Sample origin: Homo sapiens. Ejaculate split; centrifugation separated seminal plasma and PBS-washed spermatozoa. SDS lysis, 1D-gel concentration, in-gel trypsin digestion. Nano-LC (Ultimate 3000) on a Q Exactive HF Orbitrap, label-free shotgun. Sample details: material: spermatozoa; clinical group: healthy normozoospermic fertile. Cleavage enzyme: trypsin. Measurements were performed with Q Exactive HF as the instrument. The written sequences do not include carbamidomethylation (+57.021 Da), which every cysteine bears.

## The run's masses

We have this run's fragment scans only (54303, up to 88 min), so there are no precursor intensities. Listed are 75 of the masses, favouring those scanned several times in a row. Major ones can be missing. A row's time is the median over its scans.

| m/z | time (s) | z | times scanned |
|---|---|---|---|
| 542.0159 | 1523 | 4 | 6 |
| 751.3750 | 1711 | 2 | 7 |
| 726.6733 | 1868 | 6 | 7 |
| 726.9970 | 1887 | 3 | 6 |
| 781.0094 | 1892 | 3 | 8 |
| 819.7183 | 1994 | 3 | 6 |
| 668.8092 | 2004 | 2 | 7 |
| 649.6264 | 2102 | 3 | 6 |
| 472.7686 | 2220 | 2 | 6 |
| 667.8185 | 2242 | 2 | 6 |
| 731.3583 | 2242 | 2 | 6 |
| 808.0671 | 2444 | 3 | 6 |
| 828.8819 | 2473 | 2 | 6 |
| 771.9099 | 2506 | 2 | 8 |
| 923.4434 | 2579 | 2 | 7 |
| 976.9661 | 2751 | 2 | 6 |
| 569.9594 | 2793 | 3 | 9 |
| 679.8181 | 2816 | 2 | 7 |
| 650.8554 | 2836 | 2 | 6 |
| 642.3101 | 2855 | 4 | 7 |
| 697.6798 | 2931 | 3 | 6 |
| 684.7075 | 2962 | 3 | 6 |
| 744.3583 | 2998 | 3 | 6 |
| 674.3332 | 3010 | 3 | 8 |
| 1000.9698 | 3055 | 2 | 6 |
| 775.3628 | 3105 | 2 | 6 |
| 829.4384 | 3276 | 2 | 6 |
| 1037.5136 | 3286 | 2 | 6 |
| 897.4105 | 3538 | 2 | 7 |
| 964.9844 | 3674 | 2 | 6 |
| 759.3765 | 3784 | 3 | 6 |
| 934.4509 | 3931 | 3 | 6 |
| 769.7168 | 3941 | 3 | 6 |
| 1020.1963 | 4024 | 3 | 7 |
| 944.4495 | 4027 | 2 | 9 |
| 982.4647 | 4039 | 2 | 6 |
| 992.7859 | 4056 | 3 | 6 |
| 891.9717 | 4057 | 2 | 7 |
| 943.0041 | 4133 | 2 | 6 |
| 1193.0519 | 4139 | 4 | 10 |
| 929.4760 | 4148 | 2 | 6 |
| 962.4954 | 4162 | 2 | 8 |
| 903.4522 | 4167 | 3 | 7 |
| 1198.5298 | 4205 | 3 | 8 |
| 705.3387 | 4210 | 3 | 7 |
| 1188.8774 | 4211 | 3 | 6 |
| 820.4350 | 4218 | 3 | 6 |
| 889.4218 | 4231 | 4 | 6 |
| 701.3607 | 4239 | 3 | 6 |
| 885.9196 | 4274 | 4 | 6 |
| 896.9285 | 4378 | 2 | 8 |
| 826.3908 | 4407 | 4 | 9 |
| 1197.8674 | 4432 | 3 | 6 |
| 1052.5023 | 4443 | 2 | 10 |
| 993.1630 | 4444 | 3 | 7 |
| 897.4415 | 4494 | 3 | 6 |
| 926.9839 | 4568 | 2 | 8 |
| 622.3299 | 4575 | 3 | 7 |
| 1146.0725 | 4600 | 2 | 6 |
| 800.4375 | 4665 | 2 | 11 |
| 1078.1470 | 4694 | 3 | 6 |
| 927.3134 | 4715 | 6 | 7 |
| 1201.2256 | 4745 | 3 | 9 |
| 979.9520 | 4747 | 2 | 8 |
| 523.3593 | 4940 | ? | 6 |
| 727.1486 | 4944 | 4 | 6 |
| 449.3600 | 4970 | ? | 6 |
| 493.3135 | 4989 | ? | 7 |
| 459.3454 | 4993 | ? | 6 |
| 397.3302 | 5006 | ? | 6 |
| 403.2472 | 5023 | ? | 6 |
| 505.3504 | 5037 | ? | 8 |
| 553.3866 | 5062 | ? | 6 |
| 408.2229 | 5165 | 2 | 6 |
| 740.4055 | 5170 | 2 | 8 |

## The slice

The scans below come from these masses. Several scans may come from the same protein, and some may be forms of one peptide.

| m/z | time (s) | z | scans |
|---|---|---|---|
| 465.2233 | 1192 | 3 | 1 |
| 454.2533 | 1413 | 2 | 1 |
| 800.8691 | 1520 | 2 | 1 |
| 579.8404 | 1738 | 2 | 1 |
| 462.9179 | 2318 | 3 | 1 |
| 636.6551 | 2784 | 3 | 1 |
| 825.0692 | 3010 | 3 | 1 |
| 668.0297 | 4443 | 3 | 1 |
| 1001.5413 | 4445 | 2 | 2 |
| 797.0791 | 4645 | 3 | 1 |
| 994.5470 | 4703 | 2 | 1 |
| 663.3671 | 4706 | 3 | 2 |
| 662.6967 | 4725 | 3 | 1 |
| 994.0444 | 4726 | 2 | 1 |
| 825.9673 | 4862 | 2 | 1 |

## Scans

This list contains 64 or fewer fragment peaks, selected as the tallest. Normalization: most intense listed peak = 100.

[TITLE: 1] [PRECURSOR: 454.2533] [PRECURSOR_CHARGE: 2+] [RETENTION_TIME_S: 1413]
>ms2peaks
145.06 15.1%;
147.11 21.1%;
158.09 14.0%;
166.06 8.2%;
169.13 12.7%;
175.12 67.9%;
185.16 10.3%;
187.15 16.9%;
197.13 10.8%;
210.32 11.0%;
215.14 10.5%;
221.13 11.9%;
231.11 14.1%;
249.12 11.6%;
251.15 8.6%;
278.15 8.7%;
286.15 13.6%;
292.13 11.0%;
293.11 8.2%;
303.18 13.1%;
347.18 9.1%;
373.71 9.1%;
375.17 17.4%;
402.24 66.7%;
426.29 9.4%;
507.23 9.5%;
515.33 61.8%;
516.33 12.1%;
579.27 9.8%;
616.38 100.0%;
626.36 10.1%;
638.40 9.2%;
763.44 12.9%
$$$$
Peptide candidates:
#1 SGFTIVQR 99%
What each peak is:
b2+: 145.06
y1-NH3+: 158.09
y1+: 175.12
int TI-CO: 187.15
int TI-H2O: 197.13
int TI: 215.14
y2-NH3+: 286.15
b3+: 292.13
y2+: 303.18
y6-NH3++: 373.71
b4-H2O+: 375.17
y3+: 402.24
y4+: 515.33
y5+: 616.38
y6+: 763.44

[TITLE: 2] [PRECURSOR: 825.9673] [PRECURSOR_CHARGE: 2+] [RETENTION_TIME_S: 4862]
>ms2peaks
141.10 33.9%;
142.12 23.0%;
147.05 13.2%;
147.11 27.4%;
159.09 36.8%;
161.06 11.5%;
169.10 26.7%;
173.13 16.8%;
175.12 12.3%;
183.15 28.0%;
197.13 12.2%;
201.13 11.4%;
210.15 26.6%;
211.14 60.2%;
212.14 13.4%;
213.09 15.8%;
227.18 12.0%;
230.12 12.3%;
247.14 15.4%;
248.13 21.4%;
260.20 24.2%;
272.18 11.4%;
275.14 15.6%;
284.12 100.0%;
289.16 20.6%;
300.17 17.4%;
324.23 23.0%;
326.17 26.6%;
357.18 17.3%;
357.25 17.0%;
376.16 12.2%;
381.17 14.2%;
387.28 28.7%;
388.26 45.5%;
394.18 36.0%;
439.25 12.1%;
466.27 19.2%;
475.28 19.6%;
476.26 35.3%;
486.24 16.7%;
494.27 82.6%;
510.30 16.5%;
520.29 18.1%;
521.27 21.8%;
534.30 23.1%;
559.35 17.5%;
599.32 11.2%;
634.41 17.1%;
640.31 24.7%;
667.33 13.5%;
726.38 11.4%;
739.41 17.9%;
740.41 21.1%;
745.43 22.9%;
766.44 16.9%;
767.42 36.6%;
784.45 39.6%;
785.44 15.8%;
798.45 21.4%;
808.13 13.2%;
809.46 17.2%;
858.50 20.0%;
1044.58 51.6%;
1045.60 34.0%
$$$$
Peptide candidates:
#1 PADPLIWLADWLLK 99%
What each peak is:
a2+: 141.10
y1+: 147.11
imm. W: 159.09
b2+: 169.10
y2+: 260.20
b3+: 284.12
int PLI: 324.23
int DPL: 326.17
b4+: 381.17
int DPLI: 439.25
y4+: 559.35
y6+: 745.43
y7+: 858.50
y8+: 1044.58

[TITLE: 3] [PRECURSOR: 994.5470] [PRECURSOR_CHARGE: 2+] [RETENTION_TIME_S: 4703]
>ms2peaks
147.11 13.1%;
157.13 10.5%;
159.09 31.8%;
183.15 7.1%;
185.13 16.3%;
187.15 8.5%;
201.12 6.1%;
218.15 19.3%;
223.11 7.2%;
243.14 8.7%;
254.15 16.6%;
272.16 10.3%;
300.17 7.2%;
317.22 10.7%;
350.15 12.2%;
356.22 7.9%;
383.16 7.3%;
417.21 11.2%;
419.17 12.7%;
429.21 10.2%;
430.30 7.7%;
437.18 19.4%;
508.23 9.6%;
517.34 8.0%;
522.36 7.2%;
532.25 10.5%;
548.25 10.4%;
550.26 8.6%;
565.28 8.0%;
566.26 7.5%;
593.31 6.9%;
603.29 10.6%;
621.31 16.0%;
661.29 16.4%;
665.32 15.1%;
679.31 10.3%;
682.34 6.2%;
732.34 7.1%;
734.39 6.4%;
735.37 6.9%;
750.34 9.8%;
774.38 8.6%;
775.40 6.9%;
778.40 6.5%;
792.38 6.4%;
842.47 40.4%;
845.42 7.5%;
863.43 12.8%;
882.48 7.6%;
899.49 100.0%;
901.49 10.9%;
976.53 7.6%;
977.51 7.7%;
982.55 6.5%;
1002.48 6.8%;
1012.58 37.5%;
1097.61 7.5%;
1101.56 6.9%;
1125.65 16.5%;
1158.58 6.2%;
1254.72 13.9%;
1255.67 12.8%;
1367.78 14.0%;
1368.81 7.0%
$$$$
Peptide candidates:
#1 AISYWLELLGPNNSLVAK 99%
What each peak is:
y1+: 147.11
a2+: 157.13
imm. W: 159.09
b2+: 185.13
y2-NH3+: 201.12
y2+: 218.15
int LE: 243.14
b3-H2O+: 254.15
b3+: 272.16
y3+: 317.22
int LEL: 356.22
b4-H2O+: 417.21
int NNSL: 429.21
y4+: 430.30
int SYW: 437.18
y5+: 517.34
int ISYW: 550.26
b5-H2O+: 603.29
b5+: 621.31
b6+: 734.39
y8+: 842.47
b7-H2O+: 845.42
b7+: 863.43
y9-NH3+: 882.48
y9+: 899.49
b8+: 976.53
y10+: 1012.58
y11+: 1125.65
y12+: 1254.72
y13+: 1367.78

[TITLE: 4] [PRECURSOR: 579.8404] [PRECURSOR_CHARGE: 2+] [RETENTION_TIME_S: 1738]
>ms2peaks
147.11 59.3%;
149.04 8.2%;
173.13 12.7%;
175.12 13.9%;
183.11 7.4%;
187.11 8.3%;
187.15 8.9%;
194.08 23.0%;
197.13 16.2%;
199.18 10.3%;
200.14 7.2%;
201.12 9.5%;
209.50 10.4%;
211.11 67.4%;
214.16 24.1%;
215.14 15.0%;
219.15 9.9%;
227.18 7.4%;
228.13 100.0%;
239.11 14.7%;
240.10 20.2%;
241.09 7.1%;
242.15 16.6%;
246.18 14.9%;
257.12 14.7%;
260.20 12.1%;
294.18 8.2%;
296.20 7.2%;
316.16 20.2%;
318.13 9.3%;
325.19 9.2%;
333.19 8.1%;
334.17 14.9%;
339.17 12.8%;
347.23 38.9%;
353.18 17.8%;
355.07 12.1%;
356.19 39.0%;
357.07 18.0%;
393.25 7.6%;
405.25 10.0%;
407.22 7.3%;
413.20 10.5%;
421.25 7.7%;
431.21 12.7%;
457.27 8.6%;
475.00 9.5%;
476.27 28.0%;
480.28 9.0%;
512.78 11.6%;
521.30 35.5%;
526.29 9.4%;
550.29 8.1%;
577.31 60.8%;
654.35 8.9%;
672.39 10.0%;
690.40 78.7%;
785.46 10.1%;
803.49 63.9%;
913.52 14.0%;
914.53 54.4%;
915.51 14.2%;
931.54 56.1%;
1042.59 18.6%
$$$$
Peptide candidates:
#1 VQQILTESLK 99%
What each peak is:
y1+: 147.11
int SL-CO: 173.13
int SL-H2O: 183.11
int LT-H2O: 197.13
a2+: 200.14
int SL: 201.12
b2-NH3+: 211.11
int QI-CO: 214.16
int LT: 215.14
b2+: 228.13
int QI: 242.15
int QQ: 257.12
y2+: 260.20
int TES: 318.13
b3-NH3+: 339.17
y3+: 347.23
b3+: 356.19
int LTES: 431.21
y8-H2O++: 457.27
y4+: 476.27
y9-H2O++: 521.30
y5+: 577.31
y6-H2O+: 672.39
y6+: 690.40
y7+: 803.49
y8-H2O+: 913.52
y8+: 931.54
y9-NH3+: 1042.59

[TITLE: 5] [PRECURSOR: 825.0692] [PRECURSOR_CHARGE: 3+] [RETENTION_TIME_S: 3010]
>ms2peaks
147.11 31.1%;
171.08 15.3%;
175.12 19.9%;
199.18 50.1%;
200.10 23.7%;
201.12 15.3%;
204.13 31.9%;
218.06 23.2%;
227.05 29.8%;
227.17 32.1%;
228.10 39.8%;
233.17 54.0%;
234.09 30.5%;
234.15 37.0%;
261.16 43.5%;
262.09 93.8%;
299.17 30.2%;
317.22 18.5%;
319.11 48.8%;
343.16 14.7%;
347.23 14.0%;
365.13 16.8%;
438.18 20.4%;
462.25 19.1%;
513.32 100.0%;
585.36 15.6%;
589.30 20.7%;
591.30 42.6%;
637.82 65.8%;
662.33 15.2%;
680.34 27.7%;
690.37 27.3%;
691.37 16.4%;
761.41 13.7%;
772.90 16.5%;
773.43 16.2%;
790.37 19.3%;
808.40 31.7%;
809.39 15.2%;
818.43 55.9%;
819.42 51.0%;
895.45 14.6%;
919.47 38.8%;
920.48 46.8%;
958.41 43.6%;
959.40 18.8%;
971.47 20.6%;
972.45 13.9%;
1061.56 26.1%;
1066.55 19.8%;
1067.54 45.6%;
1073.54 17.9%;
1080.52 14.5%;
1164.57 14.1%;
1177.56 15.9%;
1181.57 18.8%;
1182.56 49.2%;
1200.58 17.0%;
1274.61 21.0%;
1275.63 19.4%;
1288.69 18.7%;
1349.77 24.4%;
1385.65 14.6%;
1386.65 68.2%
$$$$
Peptide candidates:
#1 ESIHNVQYVEPPFDDSIADIGK 90%
What each peak is:
y1+: 147.11
y2+: 204.13
y3+: 317.22
y11++: 589.30
y12++: 637.82
b6-H2O+: 662.33
b6+: 680.34
b7-H2O+: 790.37
b7+: 808.40
y8+: 818.43
b8+: 971.47
y10+: 1080.52
y11+: 1177.56
b10-H2O+: 1181.57
b10-NH3+: 1182.56
y12+: 1274.61
y13-H2O+: 1385.65
y13-NH3+: 1386.65

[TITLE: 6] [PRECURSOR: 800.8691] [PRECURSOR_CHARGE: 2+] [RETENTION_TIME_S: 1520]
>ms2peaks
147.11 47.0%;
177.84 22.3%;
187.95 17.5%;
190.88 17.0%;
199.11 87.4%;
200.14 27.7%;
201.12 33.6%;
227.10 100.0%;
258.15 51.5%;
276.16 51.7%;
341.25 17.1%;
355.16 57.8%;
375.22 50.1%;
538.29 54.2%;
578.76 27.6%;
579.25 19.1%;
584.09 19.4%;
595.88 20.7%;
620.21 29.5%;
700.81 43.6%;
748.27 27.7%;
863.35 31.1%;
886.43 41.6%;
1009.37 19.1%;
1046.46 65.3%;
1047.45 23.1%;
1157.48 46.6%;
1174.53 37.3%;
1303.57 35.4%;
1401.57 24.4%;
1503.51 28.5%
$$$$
Peptide candidates:
#1 LSPEQCSNFYVEK 99%
What each peak is:
y1+: 147.11
int PE-CO: 199.11
b2+: 201.12
int PE: 227.10
y2-H2O+: 258.15
y2+: 276.16
y3+: 375.22
y4+: 538.29
y9-H2O++: 578.76
y9-NH3++: 579.25
y11++: 700.81
y7+: 886.43
y8+: 1046.46
y9-NH3+: 1157.48
y9+: 1174.53
y10+: 1303.57

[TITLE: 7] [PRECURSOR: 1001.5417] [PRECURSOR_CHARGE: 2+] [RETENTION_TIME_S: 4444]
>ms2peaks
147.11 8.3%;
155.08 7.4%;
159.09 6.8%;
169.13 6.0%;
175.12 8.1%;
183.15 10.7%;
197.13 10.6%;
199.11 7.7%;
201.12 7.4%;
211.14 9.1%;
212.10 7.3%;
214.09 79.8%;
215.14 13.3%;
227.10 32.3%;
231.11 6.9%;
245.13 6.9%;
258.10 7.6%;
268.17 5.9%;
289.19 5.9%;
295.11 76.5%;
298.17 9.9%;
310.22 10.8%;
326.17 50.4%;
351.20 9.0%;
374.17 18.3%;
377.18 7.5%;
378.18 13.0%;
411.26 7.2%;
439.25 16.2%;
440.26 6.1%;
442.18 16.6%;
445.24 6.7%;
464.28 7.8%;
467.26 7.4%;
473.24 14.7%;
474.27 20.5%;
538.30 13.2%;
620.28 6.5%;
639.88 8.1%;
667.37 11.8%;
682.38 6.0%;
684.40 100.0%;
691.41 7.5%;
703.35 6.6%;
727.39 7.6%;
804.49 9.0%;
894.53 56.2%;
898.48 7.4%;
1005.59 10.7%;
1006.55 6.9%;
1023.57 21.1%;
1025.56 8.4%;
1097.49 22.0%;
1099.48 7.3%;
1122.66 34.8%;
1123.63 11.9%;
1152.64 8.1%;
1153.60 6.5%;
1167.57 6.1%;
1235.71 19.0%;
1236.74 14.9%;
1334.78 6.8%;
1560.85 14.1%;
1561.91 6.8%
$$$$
Peptide candidates:
#1 FM[Oxidation]FPEVIVEPIPIGQAAK 99%
What each peak is:
y1+: 147.11
int PI-CO: 183.15
int PE-CO: 199.11
y2-NH3+: 201.12
int PI: 211.14
int PE: 227.10
b2-CH4SO+: 231.11
int FP: 245.13
y3+: 289.19
b2+: 295.11
int PEV: 326.17
int FPE: 374.17
b3-CH4SO+: 378.18
y9-NH3++: 439.25
b3+: 442.18
int PIGQA: 467.26
int FPEV: 473.24
y5+: 474.27
y7-NH3+: 667.37
y7+: 684.40
b6-CH4SO+: 703.35
y9+: 894.53
y10-H2O+: 1005.59
y10-NH3+: 1006.55
y10+: 1023.57
y11+: 1122.66
y12+: 1235.71
y13+: 1334.78

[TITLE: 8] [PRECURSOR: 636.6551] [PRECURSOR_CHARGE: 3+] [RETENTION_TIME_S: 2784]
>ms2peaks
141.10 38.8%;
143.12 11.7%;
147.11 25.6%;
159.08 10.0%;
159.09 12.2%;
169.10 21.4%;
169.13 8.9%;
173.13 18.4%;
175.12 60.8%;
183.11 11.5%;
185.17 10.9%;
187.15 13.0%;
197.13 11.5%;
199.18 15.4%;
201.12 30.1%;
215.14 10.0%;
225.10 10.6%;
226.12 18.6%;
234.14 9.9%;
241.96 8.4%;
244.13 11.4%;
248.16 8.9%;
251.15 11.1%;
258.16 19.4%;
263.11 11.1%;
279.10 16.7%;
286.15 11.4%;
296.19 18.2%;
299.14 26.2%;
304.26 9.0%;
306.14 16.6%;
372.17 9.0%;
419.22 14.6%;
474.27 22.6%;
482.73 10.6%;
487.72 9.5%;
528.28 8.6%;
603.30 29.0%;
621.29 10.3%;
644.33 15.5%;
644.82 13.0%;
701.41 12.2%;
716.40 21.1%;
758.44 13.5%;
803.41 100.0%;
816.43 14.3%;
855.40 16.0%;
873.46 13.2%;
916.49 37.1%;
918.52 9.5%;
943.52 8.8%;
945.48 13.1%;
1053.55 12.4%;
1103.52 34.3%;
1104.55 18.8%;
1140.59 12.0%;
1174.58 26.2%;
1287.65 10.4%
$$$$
Peptide candidates:
#1 YDDKVFSHLSLELADR 99%
What each peak is:
y1+: 175.12
b2+: 279.10
y4+: 474.27
b8-H2O++: 487.72
y5+: 603.30
b5+: 621.29
y11++: 644.33
b11-NH3++: 644.82
y6+: 716.40
y7+: 803.41
b7+: 855.40
y8+: 916.49
y9+: 1053.55
y10+: 1140.59
y11+: 1287.65

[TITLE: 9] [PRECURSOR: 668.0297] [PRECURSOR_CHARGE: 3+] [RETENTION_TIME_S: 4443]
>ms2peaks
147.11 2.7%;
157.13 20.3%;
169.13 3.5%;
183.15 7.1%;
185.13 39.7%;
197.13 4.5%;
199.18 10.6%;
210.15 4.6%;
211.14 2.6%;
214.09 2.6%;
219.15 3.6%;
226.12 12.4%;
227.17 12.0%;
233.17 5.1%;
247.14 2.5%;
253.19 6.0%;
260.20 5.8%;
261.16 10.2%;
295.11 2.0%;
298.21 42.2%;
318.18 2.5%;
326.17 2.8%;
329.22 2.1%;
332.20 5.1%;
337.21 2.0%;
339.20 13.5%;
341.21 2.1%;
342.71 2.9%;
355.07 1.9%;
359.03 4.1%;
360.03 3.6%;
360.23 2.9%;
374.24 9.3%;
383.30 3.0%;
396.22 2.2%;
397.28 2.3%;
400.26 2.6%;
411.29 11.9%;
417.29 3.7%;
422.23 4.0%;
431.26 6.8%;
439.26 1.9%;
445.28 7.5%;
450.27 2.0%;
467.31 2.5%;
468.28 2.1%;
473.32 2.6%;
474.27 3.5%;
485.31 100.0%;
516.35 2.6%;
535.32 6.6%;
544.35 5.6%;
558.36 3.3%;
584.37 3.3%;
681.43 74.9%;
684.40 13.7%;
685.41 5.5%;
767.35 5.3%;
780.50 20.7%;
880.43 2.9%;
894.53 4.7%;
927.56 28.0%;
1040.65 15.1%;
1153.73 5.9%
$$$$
Same neutral mass as scan 7, in a different charge state and at about the same time. Recurring here: scan 7's b2+, y1+, y5+, y7+ and y9+.
Peptide candidates:
#1 FM[Oxidation]FPEVIVEPIPIGQAAK 90%
What each peak is:
y1+: 147.11
b2+: 295.11
y7++: 342.71
y9-NH3++: 439.26
y5+: 474.27
y7+: 684.40
b6+: 767.35
b7+: 880.43
y9+: 894.53

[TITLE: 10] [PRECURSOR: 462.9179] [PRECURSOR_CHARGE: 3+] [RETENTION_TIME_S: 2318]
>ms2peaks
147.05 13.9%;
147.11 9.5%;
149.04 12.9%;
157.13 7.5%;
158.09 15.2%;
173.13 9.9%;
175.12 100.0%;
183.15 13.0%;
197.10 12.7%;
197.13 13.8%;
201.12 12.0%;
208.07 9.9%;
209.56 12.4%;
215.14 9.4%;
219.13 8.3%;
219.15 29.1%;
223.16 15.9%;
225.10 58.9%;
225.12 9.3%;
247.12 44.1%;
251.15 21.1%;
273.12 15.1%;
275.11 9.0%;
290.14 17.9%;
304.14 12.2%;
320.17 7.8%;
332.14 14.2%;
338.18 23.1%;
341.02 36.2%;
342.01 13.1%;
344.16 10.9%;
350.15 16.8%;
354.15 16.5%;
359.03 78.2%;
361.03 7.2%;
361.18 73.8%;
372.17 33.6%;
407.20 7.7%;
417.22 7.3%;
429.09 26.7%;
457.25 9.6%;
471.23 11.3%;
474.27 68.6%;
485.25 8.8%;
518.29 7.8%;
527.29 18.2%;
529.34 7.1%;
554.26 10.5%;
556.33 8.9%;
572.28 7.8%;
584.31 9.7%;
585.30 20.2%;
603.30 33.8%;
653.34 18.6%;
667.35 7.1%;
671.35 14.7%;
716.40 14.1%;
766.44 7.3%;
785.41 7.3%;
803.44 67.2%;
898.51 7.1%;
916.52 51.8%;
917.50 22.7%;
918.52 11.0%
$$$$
Compared with scan 8, this peptide measures about 521.21 Da lighter. Shared peaks include that scan's y1+, y4+, y5+ and y6+.
Peptide candidates:
#1 VFSHLSLELADR 99%
What each peak is:
y1-NH3+: 158.09
int LS-CO: 173.13
y1+: 175.12
int SH-CO: 197.10
int LS: 201.12
a2+: 219.15
int HL-CO: 223.16
int SH: 225.10
int HL: 251.15
y2-NH3+: 273.12
y2+: 290.14
int SHL-H2O: 320.17
int SHL: 338.18
y3-NH3+: 344.16
int FSH-H2O: 354.15
y3+: 361.18
int FSH: 372.17
b8++: 457.25
b4+: 471.23
y4+: 474.27
int FSHL: 485.25
y9-H2O++: 518.29
y9++: 527.29
b5+: 584.31
y5-H2O+: 585.30
y5+: 603.30
b6-H2O+: 653.34
b6+: 671.35
y6+: 716.40
b7-H2O+: 766.44
y7-H2O+: 785.41
y7+: 803.44
y8-H2O+: 898.51
y8+: 916.52

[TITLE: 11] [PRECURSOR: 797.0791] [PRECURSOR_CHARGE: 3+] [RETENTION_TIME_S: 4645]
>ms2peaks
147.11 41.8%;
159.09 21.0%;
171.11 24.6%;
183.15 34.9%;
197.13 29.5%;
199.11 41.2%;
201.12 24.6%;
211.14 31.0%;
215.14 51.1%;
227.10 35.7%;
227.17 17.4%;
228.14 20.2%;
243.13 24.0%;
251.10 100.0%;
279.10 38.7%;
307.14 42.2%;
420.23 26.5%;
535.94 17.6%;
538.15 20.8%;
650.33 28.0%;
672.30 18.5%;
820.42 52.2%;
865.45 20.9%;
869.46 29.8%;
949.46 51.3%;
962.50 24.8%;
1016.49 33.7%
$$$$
Peptide candidates:
#1 DYLNLHIM[Oxidation]PTLLEGLTELCK 90%
What each peak is:
y1+: 147.11
int GL: 171.11
int TL-H2O: 197.13
int PT: 199.11
int TL: 215.14
int LL: 227.17
int LE: 243.13
a2+: 251.10
b2+: 279.10
y2+: 307.14
y3+: 420.23
y5+: 650.33
y7+: 820.42
b7+: 869.46
y8+: 949.46
b8+: 1016.49

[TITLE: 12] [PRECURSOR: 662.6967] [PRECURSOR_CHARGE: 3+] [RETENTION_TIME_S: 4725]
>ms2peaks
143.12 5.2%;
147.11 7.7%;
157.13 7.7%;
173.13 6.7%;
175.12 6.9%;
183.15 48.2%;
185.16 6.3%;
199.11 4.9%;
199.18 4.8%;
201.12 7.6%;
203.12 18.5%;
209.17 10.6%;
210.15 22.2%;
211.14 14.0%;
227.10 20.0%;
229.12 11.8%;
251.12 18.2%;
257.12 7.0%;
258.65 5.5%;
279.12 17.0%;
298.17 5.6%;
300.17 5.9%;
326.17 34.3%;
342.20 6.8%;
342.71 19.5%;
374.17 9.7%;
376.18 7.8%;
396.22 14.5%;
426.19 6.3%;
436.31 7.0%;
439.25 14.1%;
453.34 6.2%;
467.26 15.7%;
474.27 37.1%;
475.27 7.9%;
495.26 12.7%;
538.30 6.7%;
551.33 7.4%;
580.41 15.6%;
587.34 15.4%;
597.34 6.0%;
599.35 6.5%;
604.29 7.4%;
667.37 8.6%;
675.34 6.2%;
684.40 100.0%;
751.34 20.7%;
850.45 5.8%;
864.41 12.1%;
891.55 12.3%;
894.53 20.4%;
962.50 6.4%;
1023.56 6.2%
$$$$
Against scan 9, this peptide measures about 16.00 Da lighter. The peaks in common include that scan's y1+, y5+, y7+, y7++ and y9+. Moved by the same mass: scan 9's b2+ to 279.12, b6+ to 751.34.
Peptide candidates:
#1 FMFPEVIVEPIPIGQAAK 90%
What each peak is:
y1+: 147.11
int PI-CO: 183.15
int PE-CO: 199.11
y2-NH3+: 201.12
int PI: 211.14
int PE: 227.10
y5-NH3++: 229.12
a2+: 251.12
int GQA: 257.12
b2+: 279.12
y7++: 342.71
int FPE: 374.17
int PIGQ: 396.22
b3+: 426.19
int PEVI: 439.25
int PIGQA: 467.26
y5+: 474.27
int PIGQAA: 538.30
y6+: 587.34
y7-NH3+: 667.37
y7+: 684.40
b6+: 751.34
y9+: 894.53

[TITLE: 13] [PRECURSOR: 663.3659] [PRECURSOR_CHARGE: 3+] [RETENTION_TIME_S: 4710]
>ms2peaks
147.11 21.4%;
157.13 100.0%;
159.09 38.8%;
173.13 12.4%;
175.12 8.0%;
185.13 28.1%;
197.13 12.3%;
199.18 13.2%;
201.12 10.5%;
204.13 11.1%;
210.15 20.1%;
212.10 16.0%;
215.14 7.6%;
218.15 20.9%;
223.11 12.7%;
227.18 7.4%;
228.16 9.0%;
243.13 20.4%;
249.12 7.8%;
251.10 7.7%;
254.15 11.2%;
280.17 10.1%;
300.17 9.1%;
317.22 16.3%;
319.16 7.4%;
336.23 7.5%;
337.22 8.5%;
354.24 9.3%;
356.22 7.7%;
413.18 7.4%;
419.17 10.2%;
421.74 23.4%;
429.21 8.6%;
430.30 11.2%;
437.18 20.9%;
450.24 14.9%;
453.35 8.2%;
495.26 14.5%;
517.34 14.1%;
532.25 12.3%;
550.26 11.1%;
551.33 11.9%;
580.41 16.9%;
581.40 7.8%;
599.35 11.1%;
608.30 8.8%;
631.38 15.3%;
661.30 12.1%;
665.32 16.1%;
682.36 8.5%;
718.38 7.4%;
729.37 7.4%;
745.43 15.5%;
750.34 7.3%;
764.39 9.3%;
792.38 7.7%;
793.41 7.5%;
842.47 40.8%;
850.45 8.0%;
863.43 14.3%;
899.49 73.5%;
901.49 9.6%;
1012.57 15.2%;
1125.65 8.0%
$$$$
The same neutral mass as scan 3, in a different charge state and at about the same time. Recurring here: scan 3's y2+, y3+, y4+, y5+, y8+, y9+, y10+ and y11+.
Peptide candidates:
#1 AISYWLELLGPNNSLVAK 98%
What each peak is:
y1+: 147.11
a2+: 157.13
imm. W: 159.09
b2+: 185.13
y2-NH3+: 201.12
int PN: 212.10
int LE-CO: 215.14
y2+: 218.15
int SY-CO: 223.11
int LE: 243.13
int SY: 251.10
b3-H2O+: 254.15
int WL: 300.17
y3+: 317.22
int LEL: 356.22
int SYW-H2O: 419.17
y8++: 421.74
int WLE: 429.21
y4+: 430.30
int SYW: 437.18
y9++: 450.24
y5+: 517.34
int ISYW: 550.26
y6+: 631.38
y7+: 745.43
y8+: 842.47
y15-NH3++: 850.45
b7+: 863.43
y9+: 899.49
y10+: 1012.57
y11+: 1125.65

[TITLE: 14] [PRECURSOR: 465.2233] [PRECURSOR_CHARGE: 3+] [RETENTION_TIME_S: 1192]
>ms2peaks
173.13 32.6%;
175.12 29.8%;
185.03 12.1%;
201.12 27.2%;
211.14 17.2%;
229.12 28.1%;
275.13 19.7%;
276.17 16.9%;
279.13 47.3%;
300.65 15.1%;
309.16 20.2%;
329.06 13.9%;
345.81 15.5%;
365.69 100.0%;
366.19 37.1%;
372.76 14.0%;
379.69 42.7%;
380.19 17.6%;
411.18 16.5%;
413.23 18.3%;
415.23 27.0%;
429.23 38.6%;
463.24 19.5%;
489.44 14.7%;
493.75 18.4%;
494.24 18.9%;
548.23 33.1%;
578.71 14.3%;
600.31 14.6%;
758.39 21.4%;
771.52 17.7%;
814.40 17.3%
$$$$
Peptide candidates:
#1 LCHHPIVEEPY 99%
What each peak is:
y2+: 279.13
b6++: 379.69
b3+: 411.18
b7++: 429.23
b8++: 493.75
b4+: 548.23

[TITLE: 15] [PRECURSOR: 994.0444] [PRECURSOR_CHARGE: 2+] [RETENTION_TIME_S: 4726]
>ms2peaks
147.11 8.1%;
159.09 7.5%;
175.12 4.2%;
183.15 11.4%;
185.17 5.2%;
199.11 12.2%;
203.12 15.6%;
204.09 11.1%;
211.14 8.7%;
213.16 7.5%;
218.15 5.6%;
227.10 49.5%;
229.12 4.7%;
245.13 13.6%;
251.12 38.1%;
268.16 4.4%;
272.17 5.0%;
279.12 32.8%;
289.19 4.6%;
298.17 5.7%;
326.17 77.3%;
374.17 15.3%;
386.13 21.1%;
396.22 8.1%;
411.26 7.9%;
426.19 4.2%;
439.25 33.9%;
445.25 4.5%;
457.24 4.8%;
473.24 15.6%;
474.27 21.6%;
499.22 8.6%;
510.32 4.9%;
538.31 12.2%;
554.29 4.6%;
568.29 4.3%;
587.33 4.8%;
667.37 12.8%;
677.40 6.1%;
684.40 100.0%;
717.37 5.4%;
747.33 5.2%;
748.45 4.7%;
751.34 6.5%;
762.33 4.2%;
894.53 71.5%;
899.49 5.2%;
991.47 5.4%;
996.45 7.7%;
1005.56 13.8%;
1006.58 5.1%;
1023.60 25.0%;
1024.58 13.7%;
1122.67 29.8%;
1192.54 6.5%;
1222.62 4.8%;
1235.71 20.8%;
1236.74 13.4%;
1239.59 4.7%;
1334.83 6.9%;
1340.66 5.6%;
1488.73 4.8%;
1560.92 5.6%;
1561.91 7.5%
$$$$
Peptide candidates:
#1 FMFPEVIVEPIPIGQAAK as its M+1 isotope 99%
What each peak is:
y1+: 147.11
int PI-CO: 183.15
int VI-CO: 185.17
int PE-CO: 199.11
int PI: 211.14
int VI: 213.16
y2+: 218.15
int PE: 227.10
int EV: 229.12
int FP: 245.13
a2+: 251.12
int PIG: 268.16
b2+: 279.12
y3+: 289.19
int PEV: 326.17
int FPE: 374.17
int PIGQ: 396.22
b3+: 426.19
y9-NH3++: 439.25
y5-NH3+: 457.24
int FPEV: 473.24
y5+: 474.27
y7-NH3+: 667.37
y7+: 684.40
b6+: 751.34
y9+: 894.53
y10-H2O+: 1005.56
y10+: 1023.60
y11+: 1122.67
y15+: 1560.92
y15+ M+1: 1561.91

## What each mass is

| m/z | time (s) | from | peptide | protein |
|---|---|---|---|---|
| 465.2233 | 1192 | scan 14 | LCHHPIVEEPY | NME5 |
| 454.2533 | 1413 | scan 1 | SGFTIVQR | NME5 |
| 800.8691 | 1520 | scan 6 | LSPEQCSNFYVEK | NME5 |
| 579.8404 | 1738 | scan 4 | VQQILTESLK | DYNLT2 |
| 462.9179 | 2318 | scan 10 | VFSHLSLELADR | DYNLT2 |
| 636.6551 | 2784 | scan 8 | YDDKVFSHLSLELADR | DYNLT2 |
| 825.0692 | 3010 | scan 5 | ESIHNVQYVEPPFDDSIADIGK | DYNLT2 |
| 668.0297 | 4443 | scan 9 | FM[Oxidation]FPEVIVEPIPIGQAAK | NME5 |
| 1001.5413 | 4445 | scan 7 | FM[Oxidation]FPEVIVEPIPIGQAAK | NME5 |
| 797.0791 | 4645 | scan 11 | DYLNLHIM[Oxidation]PTLLEGLTELCK | NME5 |
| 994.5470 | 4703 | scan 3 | AISYWLELLGPNNSLVAK | NME5 |
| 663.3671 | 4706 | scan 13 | AISYWLELLGPNNSLVAK | NME5 |
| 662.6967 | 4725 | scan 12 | FMFPEVIVEPIPIGQAAK | NME5 |
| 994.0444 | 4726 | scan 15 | FMFPEVIVEPIPIGQAAK as its M+1 isotope | NME5 |
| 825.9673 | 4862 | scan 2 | PADPLIWLADWLLK | NME5 |

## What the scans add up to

- Scans 1, 2, 3, 6, 7, 9, 11, 12, 13, 14 and 15: 7 peptides of Nucleoside diphosphate kinase homolog 5 (NME5, P56597). These scans cover residues 37-44, 49-61, 89-106, 141-178, 181-194 and 202-212 of its 212 residues.
- Scans 4, 5, 8 and 10: 4 peptides of Dynein light chain Tctex-type protein 2 (DYNLT2, Q8IZS6). These scans cover residues 51-72, 104-113 and 117-132 of its 198 residues.